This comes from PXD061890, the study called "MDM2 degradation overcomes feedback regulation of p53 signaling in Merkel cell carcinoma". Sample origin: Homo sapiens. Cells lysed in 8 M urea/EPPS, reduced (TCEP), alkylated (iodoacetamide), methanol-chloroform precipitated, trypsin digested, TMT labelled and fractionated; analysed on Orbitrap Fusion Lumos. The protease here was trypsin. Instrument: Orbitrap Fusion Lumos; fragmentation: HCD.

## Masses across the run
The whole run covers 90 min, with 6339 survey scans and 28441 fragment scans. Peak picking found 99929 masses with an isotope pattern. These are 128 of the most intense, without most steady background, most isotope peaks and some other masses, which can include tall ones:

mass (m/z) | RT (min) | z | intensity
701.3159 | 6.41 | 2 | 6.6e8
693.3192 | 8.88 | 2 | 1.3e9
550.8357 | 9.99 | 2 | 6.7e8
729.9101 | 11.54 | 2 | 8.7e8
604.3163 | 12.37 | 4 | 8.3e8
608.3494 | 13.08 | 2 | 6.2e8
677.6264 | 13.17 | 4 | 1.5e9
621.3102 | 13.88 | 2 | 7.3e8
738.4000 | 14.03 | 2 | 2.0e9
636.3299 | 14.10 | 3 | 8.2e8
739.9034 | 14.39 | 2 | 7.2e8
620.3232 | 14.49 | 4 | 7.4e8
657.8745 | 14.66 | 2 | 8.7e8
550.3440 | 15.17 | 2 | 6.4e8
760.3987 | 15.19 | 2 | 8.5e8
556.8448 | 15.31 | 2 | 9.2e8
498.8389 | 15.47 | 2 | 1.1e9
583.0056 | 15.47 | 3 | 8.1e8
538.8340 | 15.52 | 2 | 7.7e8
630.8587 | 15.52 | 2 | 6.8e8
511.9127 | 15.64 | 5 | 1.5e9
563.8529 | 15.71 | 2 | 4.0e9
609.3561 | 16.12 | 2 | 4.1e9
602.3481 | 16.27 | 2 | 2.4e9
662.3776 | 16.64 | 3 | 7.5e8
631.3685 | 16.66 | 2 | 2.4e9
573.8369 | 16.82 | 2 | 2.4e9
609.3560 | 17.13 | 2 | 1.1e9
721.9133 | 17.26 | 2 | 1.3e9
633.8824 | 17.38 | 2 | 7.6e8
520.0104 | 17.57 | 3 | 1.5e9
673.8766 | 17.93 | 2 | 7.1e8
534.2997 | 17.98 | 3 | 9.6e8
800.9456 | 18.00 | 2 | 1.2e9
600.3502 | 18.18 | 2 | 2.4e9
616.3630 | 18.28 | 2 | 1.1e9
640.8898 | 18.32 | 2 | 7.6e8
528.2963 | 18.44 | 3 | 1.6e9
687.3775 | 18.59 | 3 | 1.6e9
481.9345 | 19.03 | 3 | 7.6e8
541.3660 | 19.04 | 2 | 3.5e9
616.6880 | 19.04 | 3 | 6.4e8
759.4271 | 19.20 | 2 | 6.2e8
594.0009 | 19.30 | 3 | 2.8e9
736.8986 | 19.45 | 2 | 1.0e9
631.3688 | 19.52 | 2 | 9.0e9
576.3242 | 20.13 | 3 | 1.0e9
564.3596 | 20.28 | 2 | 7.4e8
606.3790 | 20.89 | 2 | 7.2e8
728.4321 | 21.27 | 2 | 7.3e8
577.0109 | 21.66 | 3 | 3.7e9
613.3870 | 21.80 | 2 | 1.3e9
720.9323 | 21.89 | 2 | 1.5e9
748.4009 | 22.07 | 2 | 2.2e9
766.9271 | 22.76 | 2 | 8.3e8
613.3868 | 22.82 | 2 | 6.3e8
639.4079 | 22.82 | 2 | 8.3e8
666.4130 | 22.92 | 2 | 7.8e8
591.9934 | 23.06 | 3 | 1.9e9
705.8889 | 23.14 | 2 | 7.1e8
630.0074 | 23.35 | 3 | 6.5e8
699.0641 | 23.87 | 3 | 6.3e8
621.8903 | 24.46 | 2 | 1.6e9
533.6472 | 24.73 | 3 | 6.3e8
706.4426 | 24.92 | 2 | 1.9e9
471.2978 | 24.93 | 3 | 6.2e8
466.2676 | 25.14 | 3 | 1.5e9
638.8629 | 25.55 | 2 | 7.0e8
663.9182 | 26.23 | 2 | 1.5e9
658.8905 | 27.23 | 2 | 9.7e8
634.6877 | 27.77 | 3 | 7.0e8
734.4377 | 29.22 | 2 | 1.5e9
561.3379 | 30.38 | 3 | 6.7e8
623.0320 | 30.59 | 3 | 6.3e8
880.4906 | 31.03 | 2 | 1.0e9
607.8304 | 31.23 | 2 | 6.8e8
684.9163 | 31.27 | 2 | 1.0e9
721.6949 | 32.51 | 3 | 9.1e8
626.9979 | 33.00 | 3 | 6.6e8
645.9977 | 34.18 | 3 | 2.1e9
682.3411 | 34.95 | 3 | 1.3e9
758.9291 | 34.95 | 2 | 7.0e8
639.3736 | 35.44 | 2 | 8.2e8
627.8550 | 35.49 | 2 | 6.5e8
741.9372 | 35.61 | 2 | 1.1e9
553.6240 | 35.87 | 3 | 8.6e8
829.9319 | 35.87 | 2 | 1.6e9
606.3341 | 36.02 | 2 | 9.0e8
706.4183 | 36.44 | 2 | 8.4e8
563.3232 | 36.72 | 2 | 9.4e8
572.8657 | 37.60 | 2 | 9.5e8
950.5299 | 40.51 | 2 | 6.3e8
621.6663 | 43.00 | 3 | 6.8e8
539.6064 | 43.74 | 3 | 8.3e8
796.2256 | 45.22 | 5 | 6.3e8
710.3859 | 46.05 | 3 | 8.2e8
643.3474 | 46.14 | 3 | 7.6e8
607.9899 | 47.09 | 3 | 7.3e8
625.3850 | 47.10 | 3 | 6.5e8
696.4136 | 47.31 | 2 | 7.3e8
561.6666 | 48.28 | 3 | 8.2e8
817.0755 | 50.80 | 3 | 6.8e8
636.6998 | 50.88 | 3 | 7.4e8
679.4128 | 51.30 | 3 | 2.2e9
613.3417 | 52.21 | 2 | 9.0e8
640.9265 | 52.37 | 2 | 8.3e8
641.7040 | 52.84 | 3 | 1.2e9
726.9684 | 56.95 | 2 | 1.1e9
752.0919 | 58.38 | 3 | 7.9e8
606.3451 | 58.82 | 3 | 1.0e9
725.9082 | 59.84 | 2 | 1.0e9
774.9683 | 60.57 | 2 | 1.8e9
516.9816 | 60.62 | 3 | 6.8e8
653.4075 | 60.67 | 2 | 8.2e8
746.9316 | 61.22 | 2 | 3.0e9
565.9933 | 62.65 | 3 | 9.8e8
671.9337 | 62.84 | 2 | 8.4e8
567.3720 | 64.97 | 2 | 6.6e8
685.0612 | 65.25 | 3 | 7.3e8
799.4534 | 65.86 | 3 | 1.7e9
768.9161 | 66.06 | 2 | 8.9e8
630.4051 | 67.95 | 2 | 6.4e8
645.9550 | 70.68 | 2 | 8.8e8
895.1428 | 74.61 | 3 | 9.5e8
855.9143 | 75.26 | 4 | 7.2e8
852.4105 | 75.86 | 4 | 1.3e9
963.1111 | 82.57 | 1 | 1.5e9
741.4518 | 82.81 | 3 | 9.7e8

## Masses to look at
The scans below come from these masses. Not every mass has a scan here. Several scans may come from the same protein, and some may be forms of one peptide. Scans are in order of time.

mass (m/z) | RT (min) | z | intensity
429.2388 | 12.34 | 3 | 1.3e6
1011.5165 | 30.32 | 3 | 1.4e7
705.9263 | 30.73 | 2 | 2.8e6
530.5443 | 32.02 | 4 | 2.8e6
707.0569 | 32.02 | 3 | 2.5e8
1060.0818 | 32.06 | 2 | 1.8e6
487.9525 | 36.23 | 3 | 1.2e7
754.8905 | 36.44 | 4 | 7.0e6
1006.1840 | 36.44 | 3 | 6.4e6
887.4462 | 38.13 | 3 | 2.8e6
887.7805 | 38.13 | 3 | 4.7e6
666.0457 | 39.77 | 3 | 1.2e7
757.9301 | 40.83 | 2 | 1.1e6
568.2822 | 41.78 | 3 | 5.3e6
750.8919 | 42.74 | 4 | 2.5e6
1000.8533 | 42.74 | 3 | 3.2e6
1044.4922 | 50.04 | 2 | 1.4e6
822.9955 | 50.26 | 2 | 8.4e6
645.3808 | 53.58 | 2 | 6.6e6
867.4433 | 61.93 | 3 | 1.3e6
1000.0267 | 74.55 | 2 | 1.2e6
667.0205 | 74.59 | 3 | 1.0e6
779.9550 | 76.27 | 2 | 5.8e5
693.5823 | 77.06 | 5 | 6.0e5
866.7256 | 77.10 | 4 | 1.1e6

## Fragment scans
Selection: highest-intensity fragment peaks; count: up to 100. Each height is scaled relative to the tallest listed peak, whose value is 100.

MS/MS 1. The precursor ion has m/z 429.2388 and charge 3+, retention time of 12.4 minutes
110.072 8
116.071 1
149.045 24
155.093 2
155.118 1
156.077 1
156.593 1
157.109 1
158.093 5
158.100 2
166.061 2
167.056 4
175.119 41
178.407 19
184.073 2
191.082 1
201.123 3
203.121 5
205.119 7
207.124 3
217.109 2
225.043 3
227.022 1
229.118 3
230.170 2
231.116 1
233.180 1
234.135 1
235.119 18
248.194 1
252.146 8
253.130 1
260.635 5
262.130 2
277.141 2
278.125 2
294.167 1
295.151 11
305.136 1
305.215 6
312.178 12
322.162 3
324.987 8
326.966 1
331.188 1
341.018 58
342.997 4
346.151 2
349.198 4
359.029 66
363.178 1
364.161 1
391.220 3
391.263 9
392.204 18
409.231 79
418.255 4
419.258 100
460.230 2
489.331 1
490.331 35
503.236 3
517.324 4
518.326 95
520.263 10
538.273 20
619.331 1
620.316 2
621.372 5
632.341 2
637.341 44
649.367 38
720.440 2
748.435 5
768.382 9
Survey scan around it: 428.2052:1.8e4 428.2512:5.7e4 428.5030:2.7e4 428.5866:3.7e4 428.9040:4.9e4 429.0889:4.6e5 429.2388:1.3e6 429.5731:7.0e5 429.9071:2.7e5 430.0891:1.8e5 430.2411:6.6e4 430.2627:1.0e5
Sequence: (tmtpro)-NVMVEPHR, very high, 99%
Fragment assignments:
- b1+, 419.258
- b2+, 518.326
- y3+, 409.231
- y5+, 637.341
- y1+, 175.119
- b3+, 649.367
- a2+, 490.331
- y4+, 538.273
- y3-NH3+, 392.204
- int. PH, 235.119
- y2+, 312.178
- y2-NH3+, 295.151
- y4-H2O+, 520.263
- y6+, 768.382
- a1+, 391.263
- imm. H, 110.072
- y3++, 205.119
- cleaved tag, 305.215
- y4-H2O++, 260.635
- a3+, 621.372
- int. VM-CO, 203.121
- y1-NH3+, 158.093
- b4+, 748.435
- int. PH-CO, 207.124
- y3-H2O+, 391.220
- int. VE-CO, 201.123
- int. VE, 229.118
- int. EPH-H2O, 346.151
- b3-NH3+, 632.341
- y5-NH3+, 620.316
- a4+, 720.440
- y5-H2O+, 619.331
- y2-H2O+, 294.167
- int. EPH, 364.161
- int. VM, 231.116
- y2++, 156.593
- y1-H2O+, 157.109

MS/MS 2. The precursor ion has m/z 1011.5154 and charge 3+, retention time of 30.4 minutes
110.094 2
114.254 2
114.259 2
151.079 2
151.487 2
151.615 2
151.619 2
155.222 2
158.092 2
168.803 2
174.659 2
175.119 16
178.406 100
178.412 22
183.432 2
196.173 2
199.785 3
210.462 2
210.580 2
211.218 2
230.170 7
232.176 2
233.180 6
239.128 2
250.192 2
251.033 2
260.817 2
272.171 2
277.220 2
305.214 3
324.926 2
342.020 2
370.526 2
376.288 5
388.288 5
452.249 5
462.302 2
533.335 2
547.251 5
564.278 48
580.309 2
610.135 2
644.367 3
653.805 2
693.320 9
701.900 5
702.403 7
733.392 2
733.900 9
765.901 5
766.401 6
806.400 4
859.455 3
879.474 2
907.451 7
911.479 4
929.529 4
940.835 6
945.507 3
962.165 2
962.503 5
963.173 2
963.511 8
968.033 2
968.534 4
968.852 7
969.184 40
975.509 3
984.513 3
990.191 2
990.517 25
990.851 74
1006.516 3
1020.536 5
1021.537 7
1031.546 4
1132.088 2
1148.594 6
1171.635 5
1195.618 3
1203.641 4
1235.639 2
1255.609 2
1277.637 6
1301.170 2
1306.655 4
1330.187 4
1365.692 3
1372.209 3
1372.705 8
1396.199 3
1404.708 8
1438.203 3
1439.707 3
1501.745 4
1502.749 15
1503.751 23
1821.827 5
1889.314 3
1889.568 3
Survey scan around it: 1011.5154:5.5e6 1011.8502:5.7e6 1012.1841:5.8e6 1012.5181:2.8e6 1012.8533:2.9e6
Sequence: (tmtpro)-M(ox)QQENM(ox)K(tmtpro)PQEQLTLEPYER, very high, 99%
Fragment assignments:
- y4+, 564.278
- y12+ M+1, 1503.751
- y1+, 175.119
- y12+, 1502.749
- y5+, 693.320
- y7+, 907.451
- b7++ M+1, 766.401
- y9+, 1148.594
- y10+, 1277.637
- y4-NH3+, 547.251
- b7++, 765.901
- y8+, 1020.536
- b1+, 452.249
- y6+, 806.400
- y13++ M+1, 968.534
- b3-CH4SO+, 644.367
- cleaved tag, 305.214
- y13++, 968.033
- b2+, 580.309
- y1-NH3+, 158.092

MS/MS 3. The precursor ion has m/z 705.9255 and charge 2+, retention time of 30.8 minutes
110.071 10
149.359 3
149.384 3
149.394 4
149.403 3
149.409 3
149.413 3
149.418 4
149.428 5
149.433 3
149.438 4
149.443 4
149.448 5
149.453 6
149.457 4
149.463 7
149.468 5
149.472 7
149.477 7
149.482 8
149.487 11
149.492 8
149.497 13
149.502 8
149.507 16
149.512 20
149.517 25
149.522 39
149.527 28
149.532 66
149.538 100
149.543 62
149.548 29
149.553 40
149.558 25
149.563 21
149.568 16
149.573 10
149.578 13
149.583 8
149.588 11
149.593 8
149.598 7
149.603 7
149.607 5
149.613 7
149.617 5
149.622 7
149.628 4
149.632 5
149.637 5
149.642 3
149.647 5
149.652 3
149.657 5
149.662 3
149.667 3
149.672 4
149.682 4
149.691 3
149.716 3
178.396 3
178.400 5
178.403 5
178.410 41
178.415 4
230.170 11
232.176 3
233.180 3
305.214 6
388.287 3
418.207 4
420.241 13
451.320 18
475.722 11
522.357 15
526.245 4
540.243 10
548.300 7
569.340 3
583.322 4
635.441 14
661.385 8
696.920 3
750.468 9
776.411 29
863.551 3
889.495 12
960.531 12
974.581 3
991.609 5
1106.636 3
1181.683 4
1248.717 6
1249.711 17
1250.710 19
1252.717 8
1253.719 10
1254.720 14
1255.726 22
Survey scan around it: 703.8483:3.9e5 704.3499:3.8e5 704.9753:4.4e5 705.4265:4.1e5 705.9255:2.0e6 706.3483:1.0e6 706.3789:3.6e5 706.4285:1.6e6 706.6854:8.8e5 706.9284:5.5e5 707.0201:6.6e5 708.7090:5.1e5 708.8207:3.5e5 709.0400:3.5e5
Sequence: (tmtpro)-DQLDIAK(tmtpro), high, 90%
Fragment assignments:
- b4+, 776.411
- y1+, 451.320
- y2+, 522.357
- y3+, 635.441
- b1+, 420.241
- b5+, 889.495
- b6+, 960.531
- y4+, 750.468
- b3+, 661.385
- b2+, 548.300
- cleaved tag, 305.214
- y6+, 991.609
- y6-NH3+, 974.581
- y5+, 863.551
- prec-H2O++, 696.920

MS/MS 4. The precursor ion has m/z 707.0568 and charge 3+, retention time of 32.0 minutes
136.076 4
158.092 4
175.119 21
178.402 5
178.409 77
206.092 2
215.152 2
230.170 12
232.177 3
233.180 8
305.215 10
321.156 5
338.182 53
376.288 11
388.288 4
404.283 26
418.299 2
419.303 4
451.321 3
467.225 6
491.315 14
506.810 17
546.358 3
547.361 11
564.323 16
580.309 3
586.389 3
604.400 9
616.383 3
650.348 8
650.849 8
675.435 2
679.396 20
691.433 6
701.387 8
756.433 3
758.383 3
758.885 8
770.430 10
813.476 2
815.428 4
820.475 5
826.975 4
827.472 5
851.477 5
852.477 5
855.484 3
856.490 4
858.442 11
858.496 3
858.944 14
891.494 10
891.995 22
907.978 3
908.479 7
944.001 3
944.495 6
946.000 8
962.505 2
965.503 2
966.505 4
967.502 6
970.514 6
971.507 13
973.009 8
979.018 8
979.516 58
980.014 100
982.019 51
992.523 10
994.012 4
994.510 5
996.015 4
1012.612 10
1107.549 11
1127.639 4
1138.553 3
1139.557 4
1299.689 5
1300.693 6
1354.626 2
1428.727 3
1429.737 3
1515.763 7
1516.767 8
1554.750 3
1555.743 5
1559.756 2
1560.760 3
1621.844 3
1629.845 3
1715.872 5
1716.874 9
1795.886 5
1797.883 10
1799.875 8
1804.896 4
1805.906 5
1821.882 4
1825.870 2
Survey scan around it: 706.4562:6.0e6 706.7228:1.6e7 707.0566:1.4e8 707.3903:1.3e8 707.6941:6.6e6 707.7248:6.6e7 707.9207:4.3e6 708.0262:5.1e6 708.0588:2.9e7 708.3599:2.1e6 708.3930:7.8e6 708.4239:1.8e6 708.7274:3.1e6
Sequence: (tmtpro)-VSISEGDDK(tmtpro)IEYR, very high, 99%
Fragment assignments:
- y2+, 338.182
- b1+, 404.283
- y1+, 175.119
- y5++, 506.810
- y6++, 564.323
- y12++ M+1, 858.944
- b2+, 491.315
- b8+, 1107.549
- y12++, 858.442
- a1+, 376.288
- b9++, 770.430
- b7+, 992.523
- cleaved tag, 305.215
- b11++, 891.494
- y5+, 1012.612
- y12+ M+1, 1716.874
- b3+, 604.400
- y8++ M+1, 650.849
- y8++, 650.348
- y10+ M+1, 1516.767
- prec-NH3+++, 701.387
- y10+, 1515.763
- y3+, 467.225
- b4+, 691.433
- y8+ M+1, 1300.693
- y8+, 1299.689
- b5+, 820.475
- b10++ M+1, 827.472
- y2-NH3+, 321.156
- y12+, 1715.872
- y6+, 1127.639
- imm. Y, 136.076
- y1-NH3+, 158.092
- b10++, 826.975
- y9+ M+1, 1429.737
- y4+, 580.309
- b3-H2O+, 586.389
- y10++, 758.383
- y9+, 1428.727
- int. K(tmtpro)IE, 675.435

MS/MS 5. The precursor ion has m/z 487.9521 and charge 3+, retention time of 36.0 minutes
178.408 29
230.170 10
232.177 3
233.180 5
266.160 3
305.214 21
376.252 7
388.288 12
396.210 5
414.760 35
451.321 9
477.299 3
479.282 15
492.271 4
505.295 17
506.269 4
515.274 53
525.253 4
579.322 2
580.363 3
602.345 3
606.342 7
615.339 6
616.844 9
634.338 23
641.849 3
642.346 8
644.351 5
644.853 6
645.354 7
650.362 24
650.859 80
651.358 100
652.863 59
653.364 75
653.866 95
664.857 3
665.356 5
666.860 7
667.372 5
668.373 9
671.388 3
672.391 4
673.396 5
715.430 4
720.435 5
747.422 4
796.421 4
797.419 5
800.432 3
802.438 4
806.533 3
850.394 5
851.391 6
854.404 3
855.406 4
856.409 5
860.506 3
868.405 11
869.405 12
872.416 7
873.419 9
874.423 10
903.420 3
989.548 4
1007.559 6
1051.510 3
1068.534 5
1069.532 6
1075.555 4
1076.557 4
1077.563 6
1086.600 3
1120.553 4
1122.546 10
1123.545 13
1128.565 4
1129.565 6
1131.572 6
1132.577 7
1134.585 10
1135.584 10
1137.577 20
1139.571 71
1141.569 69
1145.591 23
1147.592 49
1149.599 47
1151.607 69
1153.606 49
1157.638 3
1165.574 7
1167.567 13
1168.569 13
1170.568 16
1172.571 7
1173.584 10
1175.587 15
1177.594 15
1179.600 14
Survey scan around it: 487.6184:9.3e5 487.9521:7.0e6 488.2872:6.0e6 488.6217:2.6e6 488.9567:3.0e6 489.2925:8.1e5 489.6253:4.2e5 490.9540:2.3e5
Sequence: (tmtpro)-AEEILEK(tmtpro) with a sodium ion in place of a proton (+21.982 Da) (unlocalised), low, 40%; something unlisted, low, 60%
Fragment assignments:
- y4++, 414.760
- b3+, 634.338
- cleaved tag, 305.214
- b2+, 505.295
- y5++, 479.282
- y1+, 451.321
- b1+, 376.252
- a3+, 606.342
- y3+, 715.430
- b4+, 747.422
- a2+, 477.299
- b5+, 860.506
- y6+, 1086.600
- y2+, 602.345

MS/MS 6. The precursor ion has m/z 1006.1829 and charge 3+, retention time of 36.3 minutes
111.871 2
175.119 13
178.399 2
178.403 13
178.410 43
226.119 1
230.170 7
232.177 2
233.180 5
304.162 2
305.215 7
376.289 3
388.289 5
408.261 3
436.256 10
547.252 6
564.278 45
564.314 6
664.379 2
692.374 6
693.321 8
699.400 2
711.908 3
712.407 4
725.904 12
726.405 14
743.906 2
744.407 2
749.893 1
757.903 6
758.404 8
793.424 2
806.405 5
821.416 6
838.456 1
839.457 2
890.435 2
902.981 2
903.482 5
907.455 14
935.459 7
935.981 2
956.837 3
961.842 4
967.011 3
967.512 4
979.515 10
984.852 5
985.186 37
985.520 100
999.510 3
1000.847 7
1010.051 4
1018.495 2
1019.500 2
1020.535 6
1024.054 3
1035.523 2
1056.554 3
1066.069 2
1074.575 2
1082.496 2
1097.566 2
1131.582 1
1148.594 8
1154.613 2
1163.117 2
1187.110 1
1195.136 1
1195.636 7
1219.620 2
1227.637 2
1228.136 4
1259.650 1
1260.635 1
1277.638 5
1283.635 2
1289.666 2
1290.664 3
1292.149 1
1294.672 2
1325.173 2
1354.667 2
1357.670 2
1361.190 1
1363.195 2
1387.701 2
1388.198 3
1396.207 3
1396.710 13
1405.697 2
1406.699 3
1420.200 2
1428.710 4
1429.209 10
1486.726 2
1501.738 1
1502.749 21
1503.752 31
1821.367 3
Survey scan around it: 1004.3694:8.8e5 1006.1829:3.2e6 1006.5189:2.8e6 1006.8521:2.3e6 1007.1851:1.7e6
Compared with scan 2, the neutral mass is about 16.00 Da lighter. Recurring here: that scan's y4+, y5+, y6+, y7+, y8+, y9+, y10+ and y12+. Moved by the same mass, divided by the ion's charge: that scan's b1+ to 436.256, b2+ to 564.314, b7++ to 757.903.
Sequence: (tmtpro)-MQQENM(ox)K(tmtpro)PQEQLTLEPYER, very high, 99%
Fragment assignments:
- y4+, 564.278
- y12+ M+1, 1503.752
- y12+, 1502.749
- y7+, 907.455
- y1+, 175.119
- b1+, 436.256
- y5+, 693.321
- b7++ M+1, 758.404
- y9+, 1148.594
- cleaved tag, 305.215
- b5+, 935.459
- b4+, 821.416
- b2+, 564.314
- b3+, 692.374
- b7++, 757.903
- y8+, 1020.535
- y4-NH3+, 547.252
- prec-CH4SO+++, 984.852
- y10+, 1277.638
- y6+, 806.405
- a1+, 408.261
- y11+ M+1, 1406.699
- b6-CH4SO+ M+1, 1019.500
- b6-CH4SO+, 1018.495
- y11+, 1405.697
- a4+, 793.424
- y2+, 304.162
- b6+, 1082.496
- a3+, 664.379
- b13-NH3++, 1097.566
- y7-NH3+, 890.435

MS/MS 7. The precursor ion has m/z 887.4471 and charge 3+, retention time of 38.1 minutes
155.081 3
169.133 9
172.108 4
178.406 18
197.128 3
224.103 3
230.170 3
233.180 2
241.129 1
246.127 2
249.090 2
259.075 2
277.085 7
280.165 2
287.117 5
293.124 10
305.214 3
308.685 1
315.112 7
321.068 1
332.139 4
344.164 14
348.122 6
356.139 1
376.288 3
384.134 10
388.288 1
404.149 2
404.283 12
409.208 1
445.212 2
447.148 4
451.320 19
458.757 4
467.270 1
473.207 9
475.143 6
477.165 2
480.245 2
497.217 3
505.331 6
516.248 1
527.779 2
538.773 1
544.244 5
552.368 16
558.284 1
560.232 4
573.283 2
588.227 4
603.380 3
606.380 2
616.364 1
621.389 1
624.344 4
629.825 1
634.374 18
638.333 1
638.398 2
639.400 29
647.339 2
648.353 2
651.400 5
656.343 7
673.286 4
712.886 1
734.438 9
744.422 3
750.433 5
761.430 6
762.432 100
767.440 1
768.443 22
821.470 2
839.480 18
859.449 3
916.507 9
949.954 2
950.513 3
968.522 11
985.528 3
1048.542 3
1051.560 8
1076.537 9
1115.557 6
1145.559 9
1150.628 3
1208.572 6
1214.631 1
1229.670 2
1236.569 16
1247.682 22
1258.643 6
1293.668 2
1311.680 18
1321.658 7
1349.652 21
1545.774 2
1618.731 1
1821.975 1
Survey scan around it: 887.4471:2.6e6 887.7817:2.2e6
Sequence: (tmtpro)-VTEQPGC(cam)C(cam)LPVM(ox)EAESTK(tmtpro), very high, 99%
Fragment assignments:
- b4+, 762.432
- y3+, 639.400
- y4+, 768.443
- y9-CH4SO+, 1247.682
- b9+, 1349.652
- y1+, 451.320
- b3+, 634.374
- y5+, 839.480
- y9+, 1311.680
- y2+, 552.368
- b8+, 1236.569
- int. PVM(ox), 344.164
- b1+, 404.283
- y6+, 968.522
- int. PV-CO, 169.133
- int. PVM(ox)E, 473.207
- a4+, 734.438
- b6+, 916.507
- b7+, 1076.537
- y7-CH4SO+, 1051.560
- y9++, 656.343
- int. PGC(cam), 315.112
- int. M(ox)E, 277.085
- a9+, 1321.658
- y7+, 1115.557
- a8+, 1208.572
- int. PGC(cam)C(cam), 475.143
- b2+, 505.331
- int. M(ox)EA, 348.122
- int. PVM(ox)EA, 544.244
- y4-H2O+, 750.433
- int. PVM(ox)EAE, 673.286
- int. PGC(cam)C(cam)L, 588.227
- y9-CH4SO++, 624.344
- y6-H2O+, 950.513
- cleaved tag, 305.214
- a1+, 376.288
- b4-H2O+, 744.422
- int. PV, 197.128
- int. PG, 155.081
- y8-CH4SO+, 1150.628
- a7+, 1048.542
- int. M(ox)E-H2O, 259.075
- b11+, 1545.774
- int. M(ox)EAE, 477.165
- y9-H2O+, 1293.668
- int. M(ox)E-CO, 249.090
- a3+, 606.380
- y14++, 949.954
- y9-H2O++, 647.339
- y5-H2O+, 821.470
- b3-H2O+, 616.364
- y8+, 1214.631
- y7++, 558.284
- y10++, 712.886
- y3-H2O+, 621.389
- int. C(cam)C(cam), 321.068

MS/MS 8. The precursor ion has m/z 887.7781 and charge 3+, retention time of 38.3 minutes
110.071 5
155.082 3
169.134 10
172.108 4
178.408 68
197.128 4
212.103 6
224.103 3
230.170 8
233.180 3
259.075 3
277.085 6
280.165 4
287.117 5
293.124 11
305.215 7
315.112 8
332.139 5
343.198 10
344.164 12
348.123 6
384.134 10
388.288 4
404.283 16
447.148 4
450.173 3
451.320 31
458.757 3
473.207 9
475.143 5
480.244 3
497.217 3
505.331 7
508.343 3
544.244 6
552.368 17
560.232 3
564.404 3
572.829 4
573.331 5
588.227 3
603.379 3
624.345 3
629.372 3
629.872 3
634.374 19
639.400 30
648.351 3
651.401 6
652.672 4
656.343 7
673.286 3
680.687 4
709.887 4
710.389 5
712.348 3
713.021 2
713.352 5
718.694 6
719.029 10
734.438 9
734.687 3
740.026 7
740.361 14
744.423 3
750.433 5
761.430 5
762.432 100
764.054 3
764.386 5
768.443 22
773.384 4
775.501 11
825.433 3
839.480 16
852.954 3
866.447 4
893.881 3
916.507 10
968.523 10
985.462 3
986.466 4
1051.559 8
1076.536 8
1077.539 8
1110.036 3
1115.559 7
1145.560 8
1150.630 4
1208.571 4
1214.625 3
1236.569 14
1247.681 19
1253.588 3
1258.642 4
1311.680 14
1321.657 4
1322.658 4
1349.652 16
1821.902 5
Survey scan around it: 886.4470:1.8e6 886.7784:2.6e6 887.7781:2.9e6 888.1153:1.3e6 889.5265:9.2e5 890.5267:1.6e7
Sequence: (tmtpro)-VTEQPGC(cam)C(cam)LPVM(ox)EAESTK(tmtpro) as its M+1 isotope, very high, 99%
Fragment assignments:
- b4+, 762.432
- y1+, 451.320
- y3+, 639.400
- y4+, 768.443
- b3+, 634.374
- y9-CH4SO+, 1247.681
- y2+, 552.368
- b9+, 1349.652
- y5+, 839.480
- b1+, 404.283
- y9+, 1311.680
- b8+, 1236.569
- int. PVM(ox), 344.164
- int. PV-CO, 169.134
- y6+, 968.523
- b6+, 916.507
- int. PVM(ox)E, 473.207
- a4+, 734.438
- b7+ M+1, 1077.539
- y7-CH4SO+, 1051.559
- int. PGC(cam), 315.112
- b7+, 1076.536
- y9++, 656.343
- cleaved tag, 305.215
- b2+, 505.331
- y7+, 1115.559
- int. M(ox)E, 277.085
- int. M(ox)EA, 348.123
- int. PVM(ox)EA, 544.244
- y4-H2O+, 750.433
- int. PGC(cam)C(cam), 475.143
- a8+, 1208.571
- a9+ M+1, 1322.658
- a9+, 1321.657
- int. PV, 197.128
- y8-CH4SO+, 1150.630
- int. PVM(ox)EAE, 673.286
- b4-H2O+, 744.423
- int. M(ox)E-H2O, 259.075
- int. PGC(cam)C(cam)L, 588.227
- y9-CH4SO++, 624.345
- int. PG, 155.082
- y8+, 1214.625

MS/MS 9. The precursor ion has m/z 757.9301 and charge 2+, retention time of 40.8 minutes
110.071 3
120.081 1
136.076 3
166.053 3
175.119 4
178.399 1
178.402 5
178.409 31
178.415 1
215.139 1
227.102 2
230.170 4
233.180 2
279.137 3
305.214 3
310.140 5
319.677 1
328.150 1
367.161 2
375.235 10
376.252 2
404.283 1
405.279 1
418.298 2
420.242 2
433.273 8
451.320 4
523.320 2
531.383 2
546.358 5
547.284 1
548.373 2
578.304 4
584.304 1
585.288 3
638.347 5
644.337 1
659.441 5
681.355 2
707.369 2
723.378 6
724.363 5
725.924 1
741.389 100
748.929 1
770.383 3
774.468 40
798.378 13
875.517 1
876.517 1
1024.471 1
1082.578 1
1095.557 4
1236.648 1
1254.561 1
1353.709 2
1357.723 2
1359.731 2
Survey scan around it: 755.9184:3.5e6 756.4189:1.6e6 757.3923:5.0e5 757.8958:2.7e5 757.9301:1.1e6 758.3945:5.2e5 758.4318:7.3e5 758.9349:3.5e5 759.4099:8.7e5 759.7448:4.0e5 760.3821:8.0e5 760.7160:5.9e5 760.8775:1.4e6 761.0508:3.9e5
Sequence: (tmtpro)-QLLDPPGDLSR, very high, 99%
Fragment assignments:
- y7+, 741.389
- b4+, 774.468
- y3+, 375.235
- b1+, 433.273
- y7-H2O+, 723.378
- int. DPP, 310.140
- b3+, 659.441
- y7-NH3+, 724.363
- b2+, 546.358
- y1+, 175.119
- cleaved tag, 305.214
- int. DPPG, 367.161
- y5+, 547.284
- y6+, 644.337
- y10+, 1082.578
- prec-H2O++, 748.929
- a1+, 405.279

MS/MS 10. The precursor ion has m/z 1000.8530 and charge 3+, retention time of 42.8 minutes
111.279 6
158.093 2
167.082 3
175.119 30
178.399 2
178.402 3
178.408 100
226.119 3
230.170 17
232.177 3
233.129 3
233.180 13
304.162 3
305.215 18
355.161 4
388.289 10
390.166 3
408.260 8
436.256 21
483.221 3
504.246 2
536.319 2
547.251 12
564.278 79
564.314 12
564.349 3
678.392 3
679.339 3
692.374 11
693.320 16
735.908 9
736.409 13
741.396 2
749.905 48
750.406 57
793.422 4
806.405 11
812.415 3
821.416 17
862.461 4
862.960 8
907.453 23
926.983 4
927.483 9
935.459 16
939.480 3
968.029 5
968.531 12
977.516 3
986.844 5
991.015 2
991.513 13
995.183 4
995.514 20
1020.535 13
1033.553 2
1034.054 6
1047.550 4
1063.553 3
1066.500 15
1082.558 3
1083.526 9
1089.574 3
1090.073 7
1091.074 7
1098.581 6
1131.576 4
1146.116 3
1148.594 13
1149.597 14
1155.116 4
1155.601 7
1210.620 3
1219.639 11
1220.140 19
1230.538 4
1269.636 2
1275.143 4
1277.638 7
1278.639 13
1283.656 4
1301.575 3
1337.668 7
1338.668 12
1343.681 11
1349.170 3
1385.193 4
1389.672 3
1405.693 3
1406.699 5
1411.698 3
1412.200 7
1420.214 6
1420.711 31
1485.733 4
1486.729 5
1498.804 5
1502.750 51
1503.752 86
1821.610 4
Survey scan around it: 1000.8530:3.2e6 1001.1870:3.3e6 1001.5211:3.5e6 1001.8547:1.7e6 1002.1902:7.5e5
Compared with scan 6, the neutral mass is about 15.99 Da lighter. Recurring here: that scan's y5+, y6+, y7+, y8+, y9+, y10+, y11+ and y12+. Shifted by that mass, divided by the ion's charge: scan 6's b6+ to 1066.500, b7++ to 749.905.
Sequence: (tmtpro)-MQQENMK(tmtpro)PQEQLTLEPYER, very high, 99%
Fragment assignments:
- y12+ M+1, 1503.752
- y4+, 564.278
- b7++ M+1, 750.406
- y12+, 1502.750
- b7++, 749.905
- y1+, 175.119
- y7+, 907.453
- b1+, 436.256
- cleaved tag, 305.215
- b4+, 821.416
- b5+, 935.459
- y5+, 693.320
- b6+, 1066.500
- y9+ M+1, 1149.597
- y8+, 1020.535
- y9+, 1148.594
- b2+, 564.314
- y4-NH3+, 547.251
- y13++ M+1, 968.531
- b3+, 692.374
- y6+, 806.405
- a1+, 408.260
- b13-NH3++ M+1, 1090.073
- y10+, 1277.638
- y14++ M+1, 1034.054
- y11+ M+1, 1406.699
- y13++, 968.029
- b7+, 1498.804
- y12-NH3+ M+1, 1486.729
- prec-NH3+++, 995.183
- a4+, 793.422
- y12-NH3+, 1485.733
- int. PQE, 355.161
- y9-NH3+, 1131.576
- b12++, 1047.550
- b9++, 862.461
- b10++, 926.983
- b14-NH3++, 1146.116
- int. EPY, 390.166
- y11+, 1405.693
- b13-NH3++, 1089.574
- int. PQ, 226.119
- y2+, 304.162
- int. PQEQ, 483.221
- b15-NH3++, 1210.620
- int. NMK(tmtpro), 678.392
- int. MK(tmtpro), 564.349
- y1-NH3+, 158.093
- b7-NH3++, 741.396
- y14++, 1033.553
- b11++, 991.015
- a2+, 536.319

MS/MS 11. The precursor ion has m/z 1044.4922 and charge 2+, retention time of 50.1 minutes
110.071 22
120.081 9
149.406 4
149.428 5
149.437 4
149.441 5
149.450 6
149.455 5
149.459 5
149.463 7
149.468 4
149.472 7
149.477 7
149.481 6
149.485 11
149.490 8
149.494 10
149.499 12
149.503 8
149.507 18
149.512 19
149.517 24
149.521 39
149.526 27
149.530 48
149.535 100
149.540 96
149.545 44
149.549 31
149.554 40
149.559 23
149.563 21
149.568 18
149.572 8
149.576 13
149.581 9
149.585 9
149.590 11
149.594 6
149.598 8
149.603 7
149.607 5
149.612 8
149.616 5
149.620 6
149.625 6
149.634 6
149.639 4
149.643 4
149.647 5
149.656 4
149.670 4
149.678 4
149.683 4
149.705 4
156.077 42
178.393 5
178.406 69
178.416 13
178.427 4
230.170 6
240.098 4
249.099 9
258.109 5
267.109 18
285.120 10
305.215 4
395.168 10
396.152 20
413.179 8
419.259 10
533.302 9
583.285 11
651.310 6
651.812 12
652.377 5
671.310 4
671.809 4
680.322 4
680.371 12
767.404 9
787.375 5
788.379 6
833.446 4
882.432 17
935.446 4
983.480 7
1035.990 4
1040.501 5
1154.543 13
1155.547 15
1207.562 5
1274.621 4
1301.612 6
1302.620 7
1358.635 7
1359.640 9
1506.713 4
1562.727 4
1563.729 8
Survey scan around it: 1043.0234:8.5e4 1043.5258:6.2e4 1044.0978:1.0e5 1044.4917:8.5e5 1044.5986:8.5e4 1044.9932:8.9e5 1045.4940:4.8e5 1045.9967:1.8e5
Sequence: (tmtpro)-NNFSDTGNFGFGIQEH, very high, 99%
Fragment assignments:
- y1+, 156.077
- imm. H, 110.071
- y3-NH3+, 396.152
- y2-H2O+, 267.109
- b5+, 882.432
- b8+ M+1, 1155.547
- b8+, 1154.543
- b3+, 680.371
- y5+, 583.285
- y2+, 285.120
- b1+, 419.259
- y3-H2O+, 395.168
- imm. F, 120.081
- b4+, 767.404
- b10+ M+1, 1359.640
- b2+, 533.302
- y3+, 413.179
- b12+ M+1, 1563.729
- b10+, 1358.635
- b6+, 983.480
- b9+ M+1, 1302.620
- b9+, 1301.612
- y7+, 787.375
- a3+, 652.377
- b7+, 1040.501
- cleaved tag, 305.215
- b12+, 1562.727
- prec-NH3++, 1035.990

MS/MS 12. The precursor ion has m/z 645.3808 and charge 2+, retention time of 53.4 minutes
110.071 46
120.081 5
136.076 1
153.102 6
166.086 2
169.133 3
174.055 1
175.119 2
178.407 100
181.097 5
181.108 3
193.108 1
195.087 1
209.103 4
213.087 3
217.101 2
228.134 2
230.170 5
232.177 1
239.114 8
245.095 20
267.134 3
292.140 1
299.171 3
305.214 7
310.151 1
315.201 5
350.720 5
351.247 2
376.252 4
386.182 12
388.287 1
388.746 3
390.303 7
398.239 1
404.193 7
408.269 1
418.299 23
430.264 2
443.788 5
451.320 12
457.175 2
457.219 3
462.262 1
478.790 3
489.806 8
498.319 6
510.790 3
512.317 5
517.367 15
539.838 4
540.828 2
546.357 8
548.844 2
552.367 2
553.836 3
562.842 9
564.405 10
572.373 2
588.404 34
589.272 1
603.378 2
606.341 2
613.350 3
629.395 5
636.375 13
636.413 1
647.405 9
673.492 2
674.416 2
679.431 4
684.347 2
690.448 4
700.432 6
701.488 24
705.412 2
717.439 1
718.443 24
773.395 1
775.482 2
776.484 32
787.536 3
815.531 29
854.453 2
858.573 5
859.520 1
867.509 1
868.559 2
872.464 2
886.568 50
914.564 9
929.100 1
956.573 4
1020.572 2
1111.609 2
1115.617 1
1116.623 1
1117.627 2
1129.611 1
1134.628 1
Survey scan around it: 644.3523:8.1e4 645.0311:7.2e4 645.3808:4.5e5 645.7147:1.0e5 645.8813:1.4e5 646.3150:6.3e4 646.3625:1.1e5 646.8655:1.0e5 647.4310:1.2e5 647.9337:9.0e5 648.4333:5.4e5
Sequence: (tmtpro)-IVALNAHTF, very high, 99%
Fragment assignments:
- b6+, 886.568
- imm. H, 110.071
- b3+, 588.404
- b5+, 815.531
- b4+, 701.488
- b1+, 418.299
- b2+, 517.367
- prec-H2O++, 636.375
- y3-H2O+, 386.182
- b8++, 562.842
- int. HT, 239.114
- y3+, 404.193
- cleaved tag, 305.214
- a1+, 390.303
- a6+, 858.573
- b7++, 512.317
- imm. F, 120.081
- int. AH, 209.103
- int. AH-CO, 181.108
- b8-H2O++, 553.836
- y4-H2O+, 457.219
- y2+, 267.134
- a5+, 787.536
- int. ALN, 299.171
- int. LN, 228.134
- y6-H2O+, 684.347
- a4+, 673.492
- y1+, 166.086
- y8+, 872.464
- b6-H2O+, 868.559
- y8-H2O+, 854.453
- y5+, 589.272
- int. VALN, 398.239
- y7+, 773.395
- int. AHT-H2O, 292.140
- int. AHT, 310.151

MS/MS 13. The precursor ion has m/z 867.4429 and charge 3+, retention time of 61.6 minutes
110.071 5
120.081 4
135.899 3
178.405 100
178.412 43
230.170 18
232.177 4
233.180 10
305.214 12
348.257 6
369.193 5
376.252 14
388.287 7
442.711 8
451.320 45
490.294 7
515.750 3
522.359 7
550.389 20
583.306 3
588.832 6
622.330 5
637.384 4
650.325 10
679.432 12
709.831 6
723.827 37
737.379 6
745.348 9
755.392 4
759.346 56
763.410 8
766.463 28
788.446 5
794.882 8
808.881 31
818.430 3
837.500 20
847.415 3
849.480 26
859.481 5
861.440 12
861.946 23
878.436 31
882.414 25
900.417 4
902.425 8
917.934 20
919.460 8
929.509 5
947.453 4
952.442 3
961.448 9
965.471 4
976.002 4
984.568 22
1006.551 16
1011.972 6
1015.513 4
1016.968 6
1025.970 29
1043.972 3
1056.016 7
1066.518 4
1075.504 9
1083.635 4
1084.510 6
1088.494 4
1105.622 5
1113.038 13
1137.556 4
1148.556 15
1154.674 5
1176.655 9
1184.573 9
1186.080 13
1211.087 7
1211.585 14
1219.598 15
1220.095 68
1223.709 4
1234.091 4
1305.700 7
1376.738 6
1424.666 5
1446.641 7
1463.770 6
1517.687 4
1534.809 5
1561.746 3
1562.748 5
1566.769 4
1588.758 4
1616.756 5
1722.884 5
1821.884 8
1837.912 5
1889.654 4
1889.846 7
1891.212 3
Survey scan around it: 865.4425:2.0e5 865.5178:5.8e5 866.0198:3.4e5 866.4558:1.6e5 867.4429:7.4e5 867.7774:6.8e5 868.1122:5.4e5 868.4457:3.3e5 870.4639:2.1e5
Sequence: (tmtpro)-ANC(cam)IDSTASAEAVFASEVK(tmtpro), carrying a sodium ion in place of a proton (+21.982 Da) at an undetermined site, high, 90%
Fragment assignments:
- y1+, 451.320
- b5+, 878.436
- y4+, 766.463
- y14++, 861.946
- y6+, 984.568
- y2+, 550.389
- y5+, 837.500
- b1+, 376.252
- y18++, 1113.038
- cleaved tag, 305.214
- y3+, 679.432
- prec-H2O+++, 861.440
- b3+, 650.325
- b4+, 763.410
- y15++, 919.460
- b2+, 490.294
- y9+, 1305.700
- y17++, 1056.016
- b11+, 1446.641
- y11+, 1463.770
- y10+, 1376.738
- a1+, 348.257
- y8+, 1154.674
- a3+, 622.330
- y14+, 1722.884
- y12+, 1534.809
- b13+, 1616.756
- y15+, 1837.912
- imm. F, 120.081
- y16++, 976.002
- b6+, 965.471
- b12+, 1517.687
- b6-H2O+, 947.453
- y7+, 1083.635
- a13+, 1588.758
- b7+, 1066.518
- b8+, 1137.556
- y13++, 818.430

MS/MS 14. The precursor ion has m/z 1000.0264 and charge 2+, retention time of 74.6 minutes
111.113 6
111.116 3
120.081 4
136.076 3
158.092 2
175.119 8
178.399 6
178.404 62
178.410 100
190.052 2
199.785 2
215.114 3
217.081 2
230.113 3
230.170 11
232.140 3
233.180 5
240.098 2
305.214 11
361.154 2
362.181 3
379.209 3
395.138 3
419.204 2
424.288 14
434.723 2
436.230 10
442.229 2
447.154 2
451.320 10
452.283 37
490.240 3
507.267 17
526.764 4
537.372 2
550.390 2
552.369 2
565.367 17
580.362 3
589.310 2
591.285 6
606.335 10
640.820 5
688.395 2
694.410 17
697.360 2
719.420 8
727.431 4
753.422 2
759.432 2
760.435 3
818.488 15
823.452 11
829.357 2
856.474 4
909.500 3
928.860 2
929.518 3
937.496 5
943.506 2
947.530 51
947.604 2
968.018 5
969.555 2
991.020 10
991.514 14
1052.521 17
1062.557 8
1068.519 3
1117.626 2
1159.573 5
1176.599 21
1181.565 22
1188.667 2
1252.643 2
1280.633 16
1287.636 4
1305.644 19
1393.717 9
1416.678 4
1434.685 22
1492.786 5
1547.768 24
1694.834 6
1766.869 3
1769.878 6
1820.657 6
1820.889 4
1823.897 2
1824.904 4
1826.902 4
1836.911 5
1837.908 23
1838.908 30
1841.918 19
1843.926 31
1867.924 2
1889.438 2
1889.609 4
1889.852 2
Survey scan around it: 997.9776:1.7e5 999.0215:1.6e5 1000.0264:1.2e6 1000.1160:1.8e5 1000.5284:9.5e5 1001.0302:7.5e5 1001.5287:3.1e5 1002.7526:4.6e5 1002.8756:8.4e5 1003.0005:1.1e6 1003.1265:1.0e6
Sequence: (tmtpro)-FIEENDEVLVAGFGR, very high, 99%
Fragment assignments:
- y9+, 947.530
- b1+, 452.283
- y14+, 1547.768
- b7+, 1181.565
- y13+, 1434.685
- y11+, 1176.599
- y12+, 1305.644
- b6+, 1052.521
- b2+, 565.367
- b3+, 694.410
- y5+, 507.267
- b8+, 1280.633
- y8+, 818.488
- a1+, 424.288
- prec-NH3++, 991.514
- b4+, 823.452
- cleaved tag, 305.214
- y6+, 606.335
- prec-H2O++, 991.020
- y4+, 436.230
- b9+, 1393.717
- y7+, 719.420
- y1+, 175.119
- y10+, 1062.557
- b5+, 937.496
- y11-NH3+, 1159.573
- b10+, 1492.786
- imm. F, 120.081
- y12-H2O+, 1287.636
- y13-H2O+, 1416.678
- y5-NH3+, 490.240
- y3+, 379.209
- y9-H2O+, 929.518
- y2-NH3+, 215.114
- y3-NH3+, 362.181
- a5+, 909.500
- y2+, 232.140
- y6-NH3+, 589.310
- y4-NH3+, 419.204
- a2+, 537.372
- y1-NH3+, 158.092
- a8+, 1252.643

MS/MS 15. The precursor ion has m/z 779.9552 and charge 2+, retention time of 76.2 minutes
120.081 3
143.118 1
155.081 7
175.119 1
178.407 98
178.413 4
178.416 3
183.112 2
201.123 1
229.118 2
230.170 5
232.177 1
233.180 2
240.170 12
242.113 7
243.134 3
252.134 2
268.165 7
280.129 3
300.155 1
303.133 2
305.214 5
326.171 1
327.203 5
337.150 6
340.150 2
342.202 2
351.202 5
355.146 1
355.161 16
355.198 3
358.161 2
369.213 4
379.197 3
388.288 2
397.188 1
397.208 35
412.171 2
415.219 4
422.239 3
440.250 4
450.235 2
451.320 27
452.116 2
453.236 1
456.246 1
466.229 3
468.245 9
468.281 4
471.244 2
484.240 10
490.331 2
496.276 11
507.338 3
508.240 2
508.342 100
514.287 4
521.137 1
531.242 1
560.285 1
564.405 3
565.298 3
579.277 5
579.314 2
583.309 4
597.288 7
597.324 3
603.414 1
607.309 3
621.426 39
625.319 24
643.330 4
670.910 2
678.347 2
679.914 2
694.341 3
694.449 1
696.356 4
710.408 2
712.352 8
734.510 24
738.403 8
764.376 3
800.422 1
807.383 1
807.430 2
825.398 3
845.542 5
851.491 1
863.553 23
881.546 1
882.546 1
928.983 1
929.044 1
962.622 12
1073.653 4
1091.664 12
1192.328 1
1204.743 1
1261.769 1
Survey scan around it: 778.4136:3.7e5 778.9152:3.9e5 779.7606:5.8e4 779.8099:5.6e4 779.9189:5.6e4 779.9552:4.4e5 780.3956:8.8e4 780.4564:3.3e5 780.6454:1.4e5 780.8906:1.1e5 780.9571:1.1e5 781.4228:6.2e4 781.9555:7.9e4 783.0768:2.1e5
Sequence: (ac)-ASPGIEVELLGK(tmtpro), very high, 99%
Fragment assignments:
- y2+, 508.342
- y3+, 621.426
- int. PGIE, 397.208
- y1+, 451.320
- int. PGIEVE, 625.319
- y4+, 734.510
- y5+, 863.553
- b4+, 355.161
- y7+, 1091.664
- y6+, 962.622
- int. PGIEV, 496.276
- b5+, 468.245
- int. PGI, 268.165
- int. PG, 155.081
- b6+, 597.288
- int. SPG, 242.113
- b4-H2O+, 337.150
- b6-H2O+, 579.277
- y5-H2O+, 845.542
- cleaved tag, 305.214
- a5+, 440.250
- b7+, 696.356
- y7-H2O+, 1073.653
- b8+, 825.398
- b3-H2O+, 280.129
- int. IE, 243.134
- int. SPGI, 355.198
- int. EVE, 358.161
- int. IEVE, 471.244
- int. EVE-H2O, 340.150
- y2-H2O+, 490.331
- b7-H2O+, 678.347
- b5-H2O+, 450.235
- int. EV, 229.118
- int. IEV, 342.202
- y10-H2O++, 670.910
- y10++, 679.914
- int. EV-CO, 201.123
- y9+, 1261.769
- y3-H2O+, 603.414
- y8+, 1204.743
- b8-H2O+, 807.383
- int. GIE, 300.155

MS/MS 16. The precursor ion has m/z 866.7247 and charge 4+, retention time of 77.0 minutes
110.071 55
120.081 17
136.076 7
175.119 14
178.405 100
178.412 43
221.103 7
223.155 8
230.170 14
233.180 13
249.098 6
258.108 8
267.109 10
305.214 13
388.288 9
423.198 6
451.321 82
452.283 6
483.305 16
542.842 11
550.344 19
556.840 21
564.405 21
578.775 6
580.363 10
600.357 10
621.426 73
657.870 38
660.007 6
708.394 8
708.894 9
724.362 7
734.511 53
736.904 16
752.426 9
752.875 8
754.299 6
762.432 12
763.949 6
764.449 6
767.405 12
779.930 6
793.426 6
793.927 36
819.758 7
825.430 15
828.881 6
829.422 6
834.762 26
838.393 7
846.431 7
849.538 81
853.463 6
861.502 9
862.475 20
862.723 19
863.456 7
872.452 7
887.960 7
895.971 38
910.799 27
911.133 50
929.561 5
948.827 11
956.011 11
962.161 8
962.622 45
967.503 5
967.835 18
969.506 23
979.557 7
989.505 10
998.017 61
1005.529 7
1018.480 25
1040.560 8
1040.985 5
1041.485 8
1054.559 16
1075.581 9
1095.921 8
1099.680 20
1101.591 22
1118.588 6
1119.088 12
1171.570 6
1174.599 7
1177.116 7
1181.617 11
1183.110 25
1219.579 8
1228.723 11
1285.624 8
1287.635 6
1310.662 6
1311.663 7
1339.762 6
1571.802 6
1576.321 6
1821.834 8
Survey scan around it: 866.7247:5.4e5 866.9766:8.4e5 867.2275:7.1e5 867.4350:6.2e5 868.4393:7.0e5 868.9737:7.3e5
Sequence: (tmtpro)-K(tmtpro)NNFSDTGNFGFGIQEHIDLGIK(tmtpro), very high, 99%
Fragment assignments:
- y1+, 451.321
- y5+, 849.538
- y3+, 621.426
- b13++, 998.017
- imm. H, 110.071
- y4+, 734.511
- b19+++ M+1, 911.133
- y6+, 962.622
- b6++, 657.870
- b11++, 895.971
- b9++, 793.927
- b19+++, 910.799
- b17+++, 834.762
- b16++, 1183.110
- b12++, 969.506
- y2+, 564.405
- b4++, 556.840
- y7+, 1099.680
- prec-NH3++++, 862.475
- y7++, 550.344
- prec-NH3++++ M+1, 862.723
- b21+++ M+1, 967.835
- imm. F, 120.081
- b3++, 483.305
- b8++, 736.904
- b14++, 1054.559
- cleaved tag, 305.214
- b15++ M+1, 1119.088
- y8+, 1228.723
- b5++, 600.357
- int. EH, 267.109
- b13-NH3++, 989.505
- y17++, 1075.581
- b7++ M+1, 708.894
- b7++, 708.394
- int. QE, 258.108
- b18+++, 872.452
- b16-NH3++, 1174.599
- int. EH-H2O, 249.098
- y11++ M+1, 764.449
- b15++, 1118.588
- y9-NH3+, 1339.762
- y11++, 763.949
- b21+++, 967.503

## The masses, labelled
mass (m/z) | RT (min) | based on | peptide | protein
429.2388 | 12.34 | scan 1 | (tmtpro)-NVMVEPHR | FBL
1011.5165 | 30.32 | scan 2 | (tmtpro)-M(ox)QQENM(ox)K(tmtpro)PQEQLTLEPYER | FBL
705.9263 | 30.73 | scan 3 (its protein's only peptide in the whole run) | (tmtpro)-DQLDIAK(tmtpro) | TTC27 (rests on one peptide)
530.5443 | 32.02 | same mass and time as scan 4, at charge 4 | (tmtpro)-VSISEGDDK(tmtpro)IEYR | FBL
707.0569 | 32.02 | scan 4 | (tmtpro)-VSISEGDDK(tmtpro)IEYR | FBL
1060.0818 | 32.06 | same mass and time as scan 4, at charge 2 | (tmtpro)-VSISEGDDK(tmtpro)IEYR | FBL
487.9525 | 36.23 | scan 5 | (tmtpro)-AEEILEK(tmtpro) with a sodium ion in place of a proton (+21.982 Da) (unlocalised) (only a guess) | RPL11 (or a close relative), if the peptide is right
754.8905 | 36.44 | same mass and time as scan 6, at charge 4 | (tmtpro)-MQQENM(ox)K(tmtpro)PQEQLTLEPYER | FBL
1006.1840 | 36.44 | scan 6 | (tmtpro)-MQQENM(ox)K(tmtpro)PQEQLTLEPYER | FBL
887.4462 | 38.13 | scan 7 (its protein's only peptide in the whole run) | (tmtpro)-VTEQPGC(cam)C(cam)LPVM(ox)EAESTK(tmtpro) | AP4E1 (rests on one peptide)
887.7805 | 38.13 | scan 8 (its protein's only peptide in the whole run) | (tmtpro)-VTEQPGC(cam)C(cam)LPVM(ox)EAESTK(tmtpro) as its M+1 isotope | AP4E1 (rests on one peptide)
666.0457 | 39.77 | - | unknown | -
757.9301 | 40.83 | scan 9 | (tmtpro)-QLLDPPGDLSR | URGCP
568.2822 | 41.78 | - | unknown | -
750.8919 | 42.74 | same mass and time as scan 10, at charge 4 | (tmtpro)-MQQENMK(tmtpro)PQEQLTLEPYER | FBL
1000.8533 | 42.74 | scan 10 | (tmtpro)-MQQENMK(tmtpro)PQEQLTLEPYER | FBL
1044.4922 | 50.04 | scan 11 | (tmtpro)-NNFSDTGNFGFGIQEH | RPL11
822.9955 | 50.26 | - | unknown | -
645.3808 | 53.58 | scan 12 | (tmtpro)-IVALNAHTF | FBL (or a close relative)
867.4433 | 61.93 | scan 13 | (tmtpro)-ANC(cam)IDSTASAEAVFASEVK(tmtpro) with a sodium ion in place of a proton (+21.982 Da); the site is not settled | FBL
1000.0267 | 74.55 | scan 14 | (tmtpro)-FIEENDEVLVAGFGR | RPS23
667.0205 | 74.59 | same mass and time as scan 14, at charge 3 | (tmtpro)-FIEENDEVLVAGFGR | RPS23
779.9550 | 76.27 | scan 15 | (ac)-ASPGIEVELLGK(tmtpro) | URGCP
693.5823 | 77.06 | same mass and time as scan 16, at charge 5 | (tmtpro)-K(tmtpro)NNFSDTGNFGFGIQEHIDLGIK(tmtpro) | RPL11
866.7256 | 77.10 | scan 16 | (tmtpro)-K(tmtpro)NNFSDTGNFGFGIQEHIDLGIK(tmtpro) | RPL11

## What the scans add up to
- Scans 1, 2, 4, 6, 10, 12 and 13: 5 peptides of rRNA 2'-O-methyltransferase fibrillarin (FBL, P22087). These scans cover residues 85-92, 123-135, 245-253, 266-284 and 286-304 of its 321 residues. 1 of the peptides could also come from a close relative.
- Scans 9 and 15: 2 peptides of Up-regulator of cell proliferation (URGCP, Q8TCY9). These scans cover residues 2-13 and 837-847 of its 931 residues.
- Scans 11 and 16: 2 peptides of Large ribosomal subunit protein uL5 (RPL11, P62913). These scans cover residues 96-118 of its 178 residues. Scan 5 may belong here too.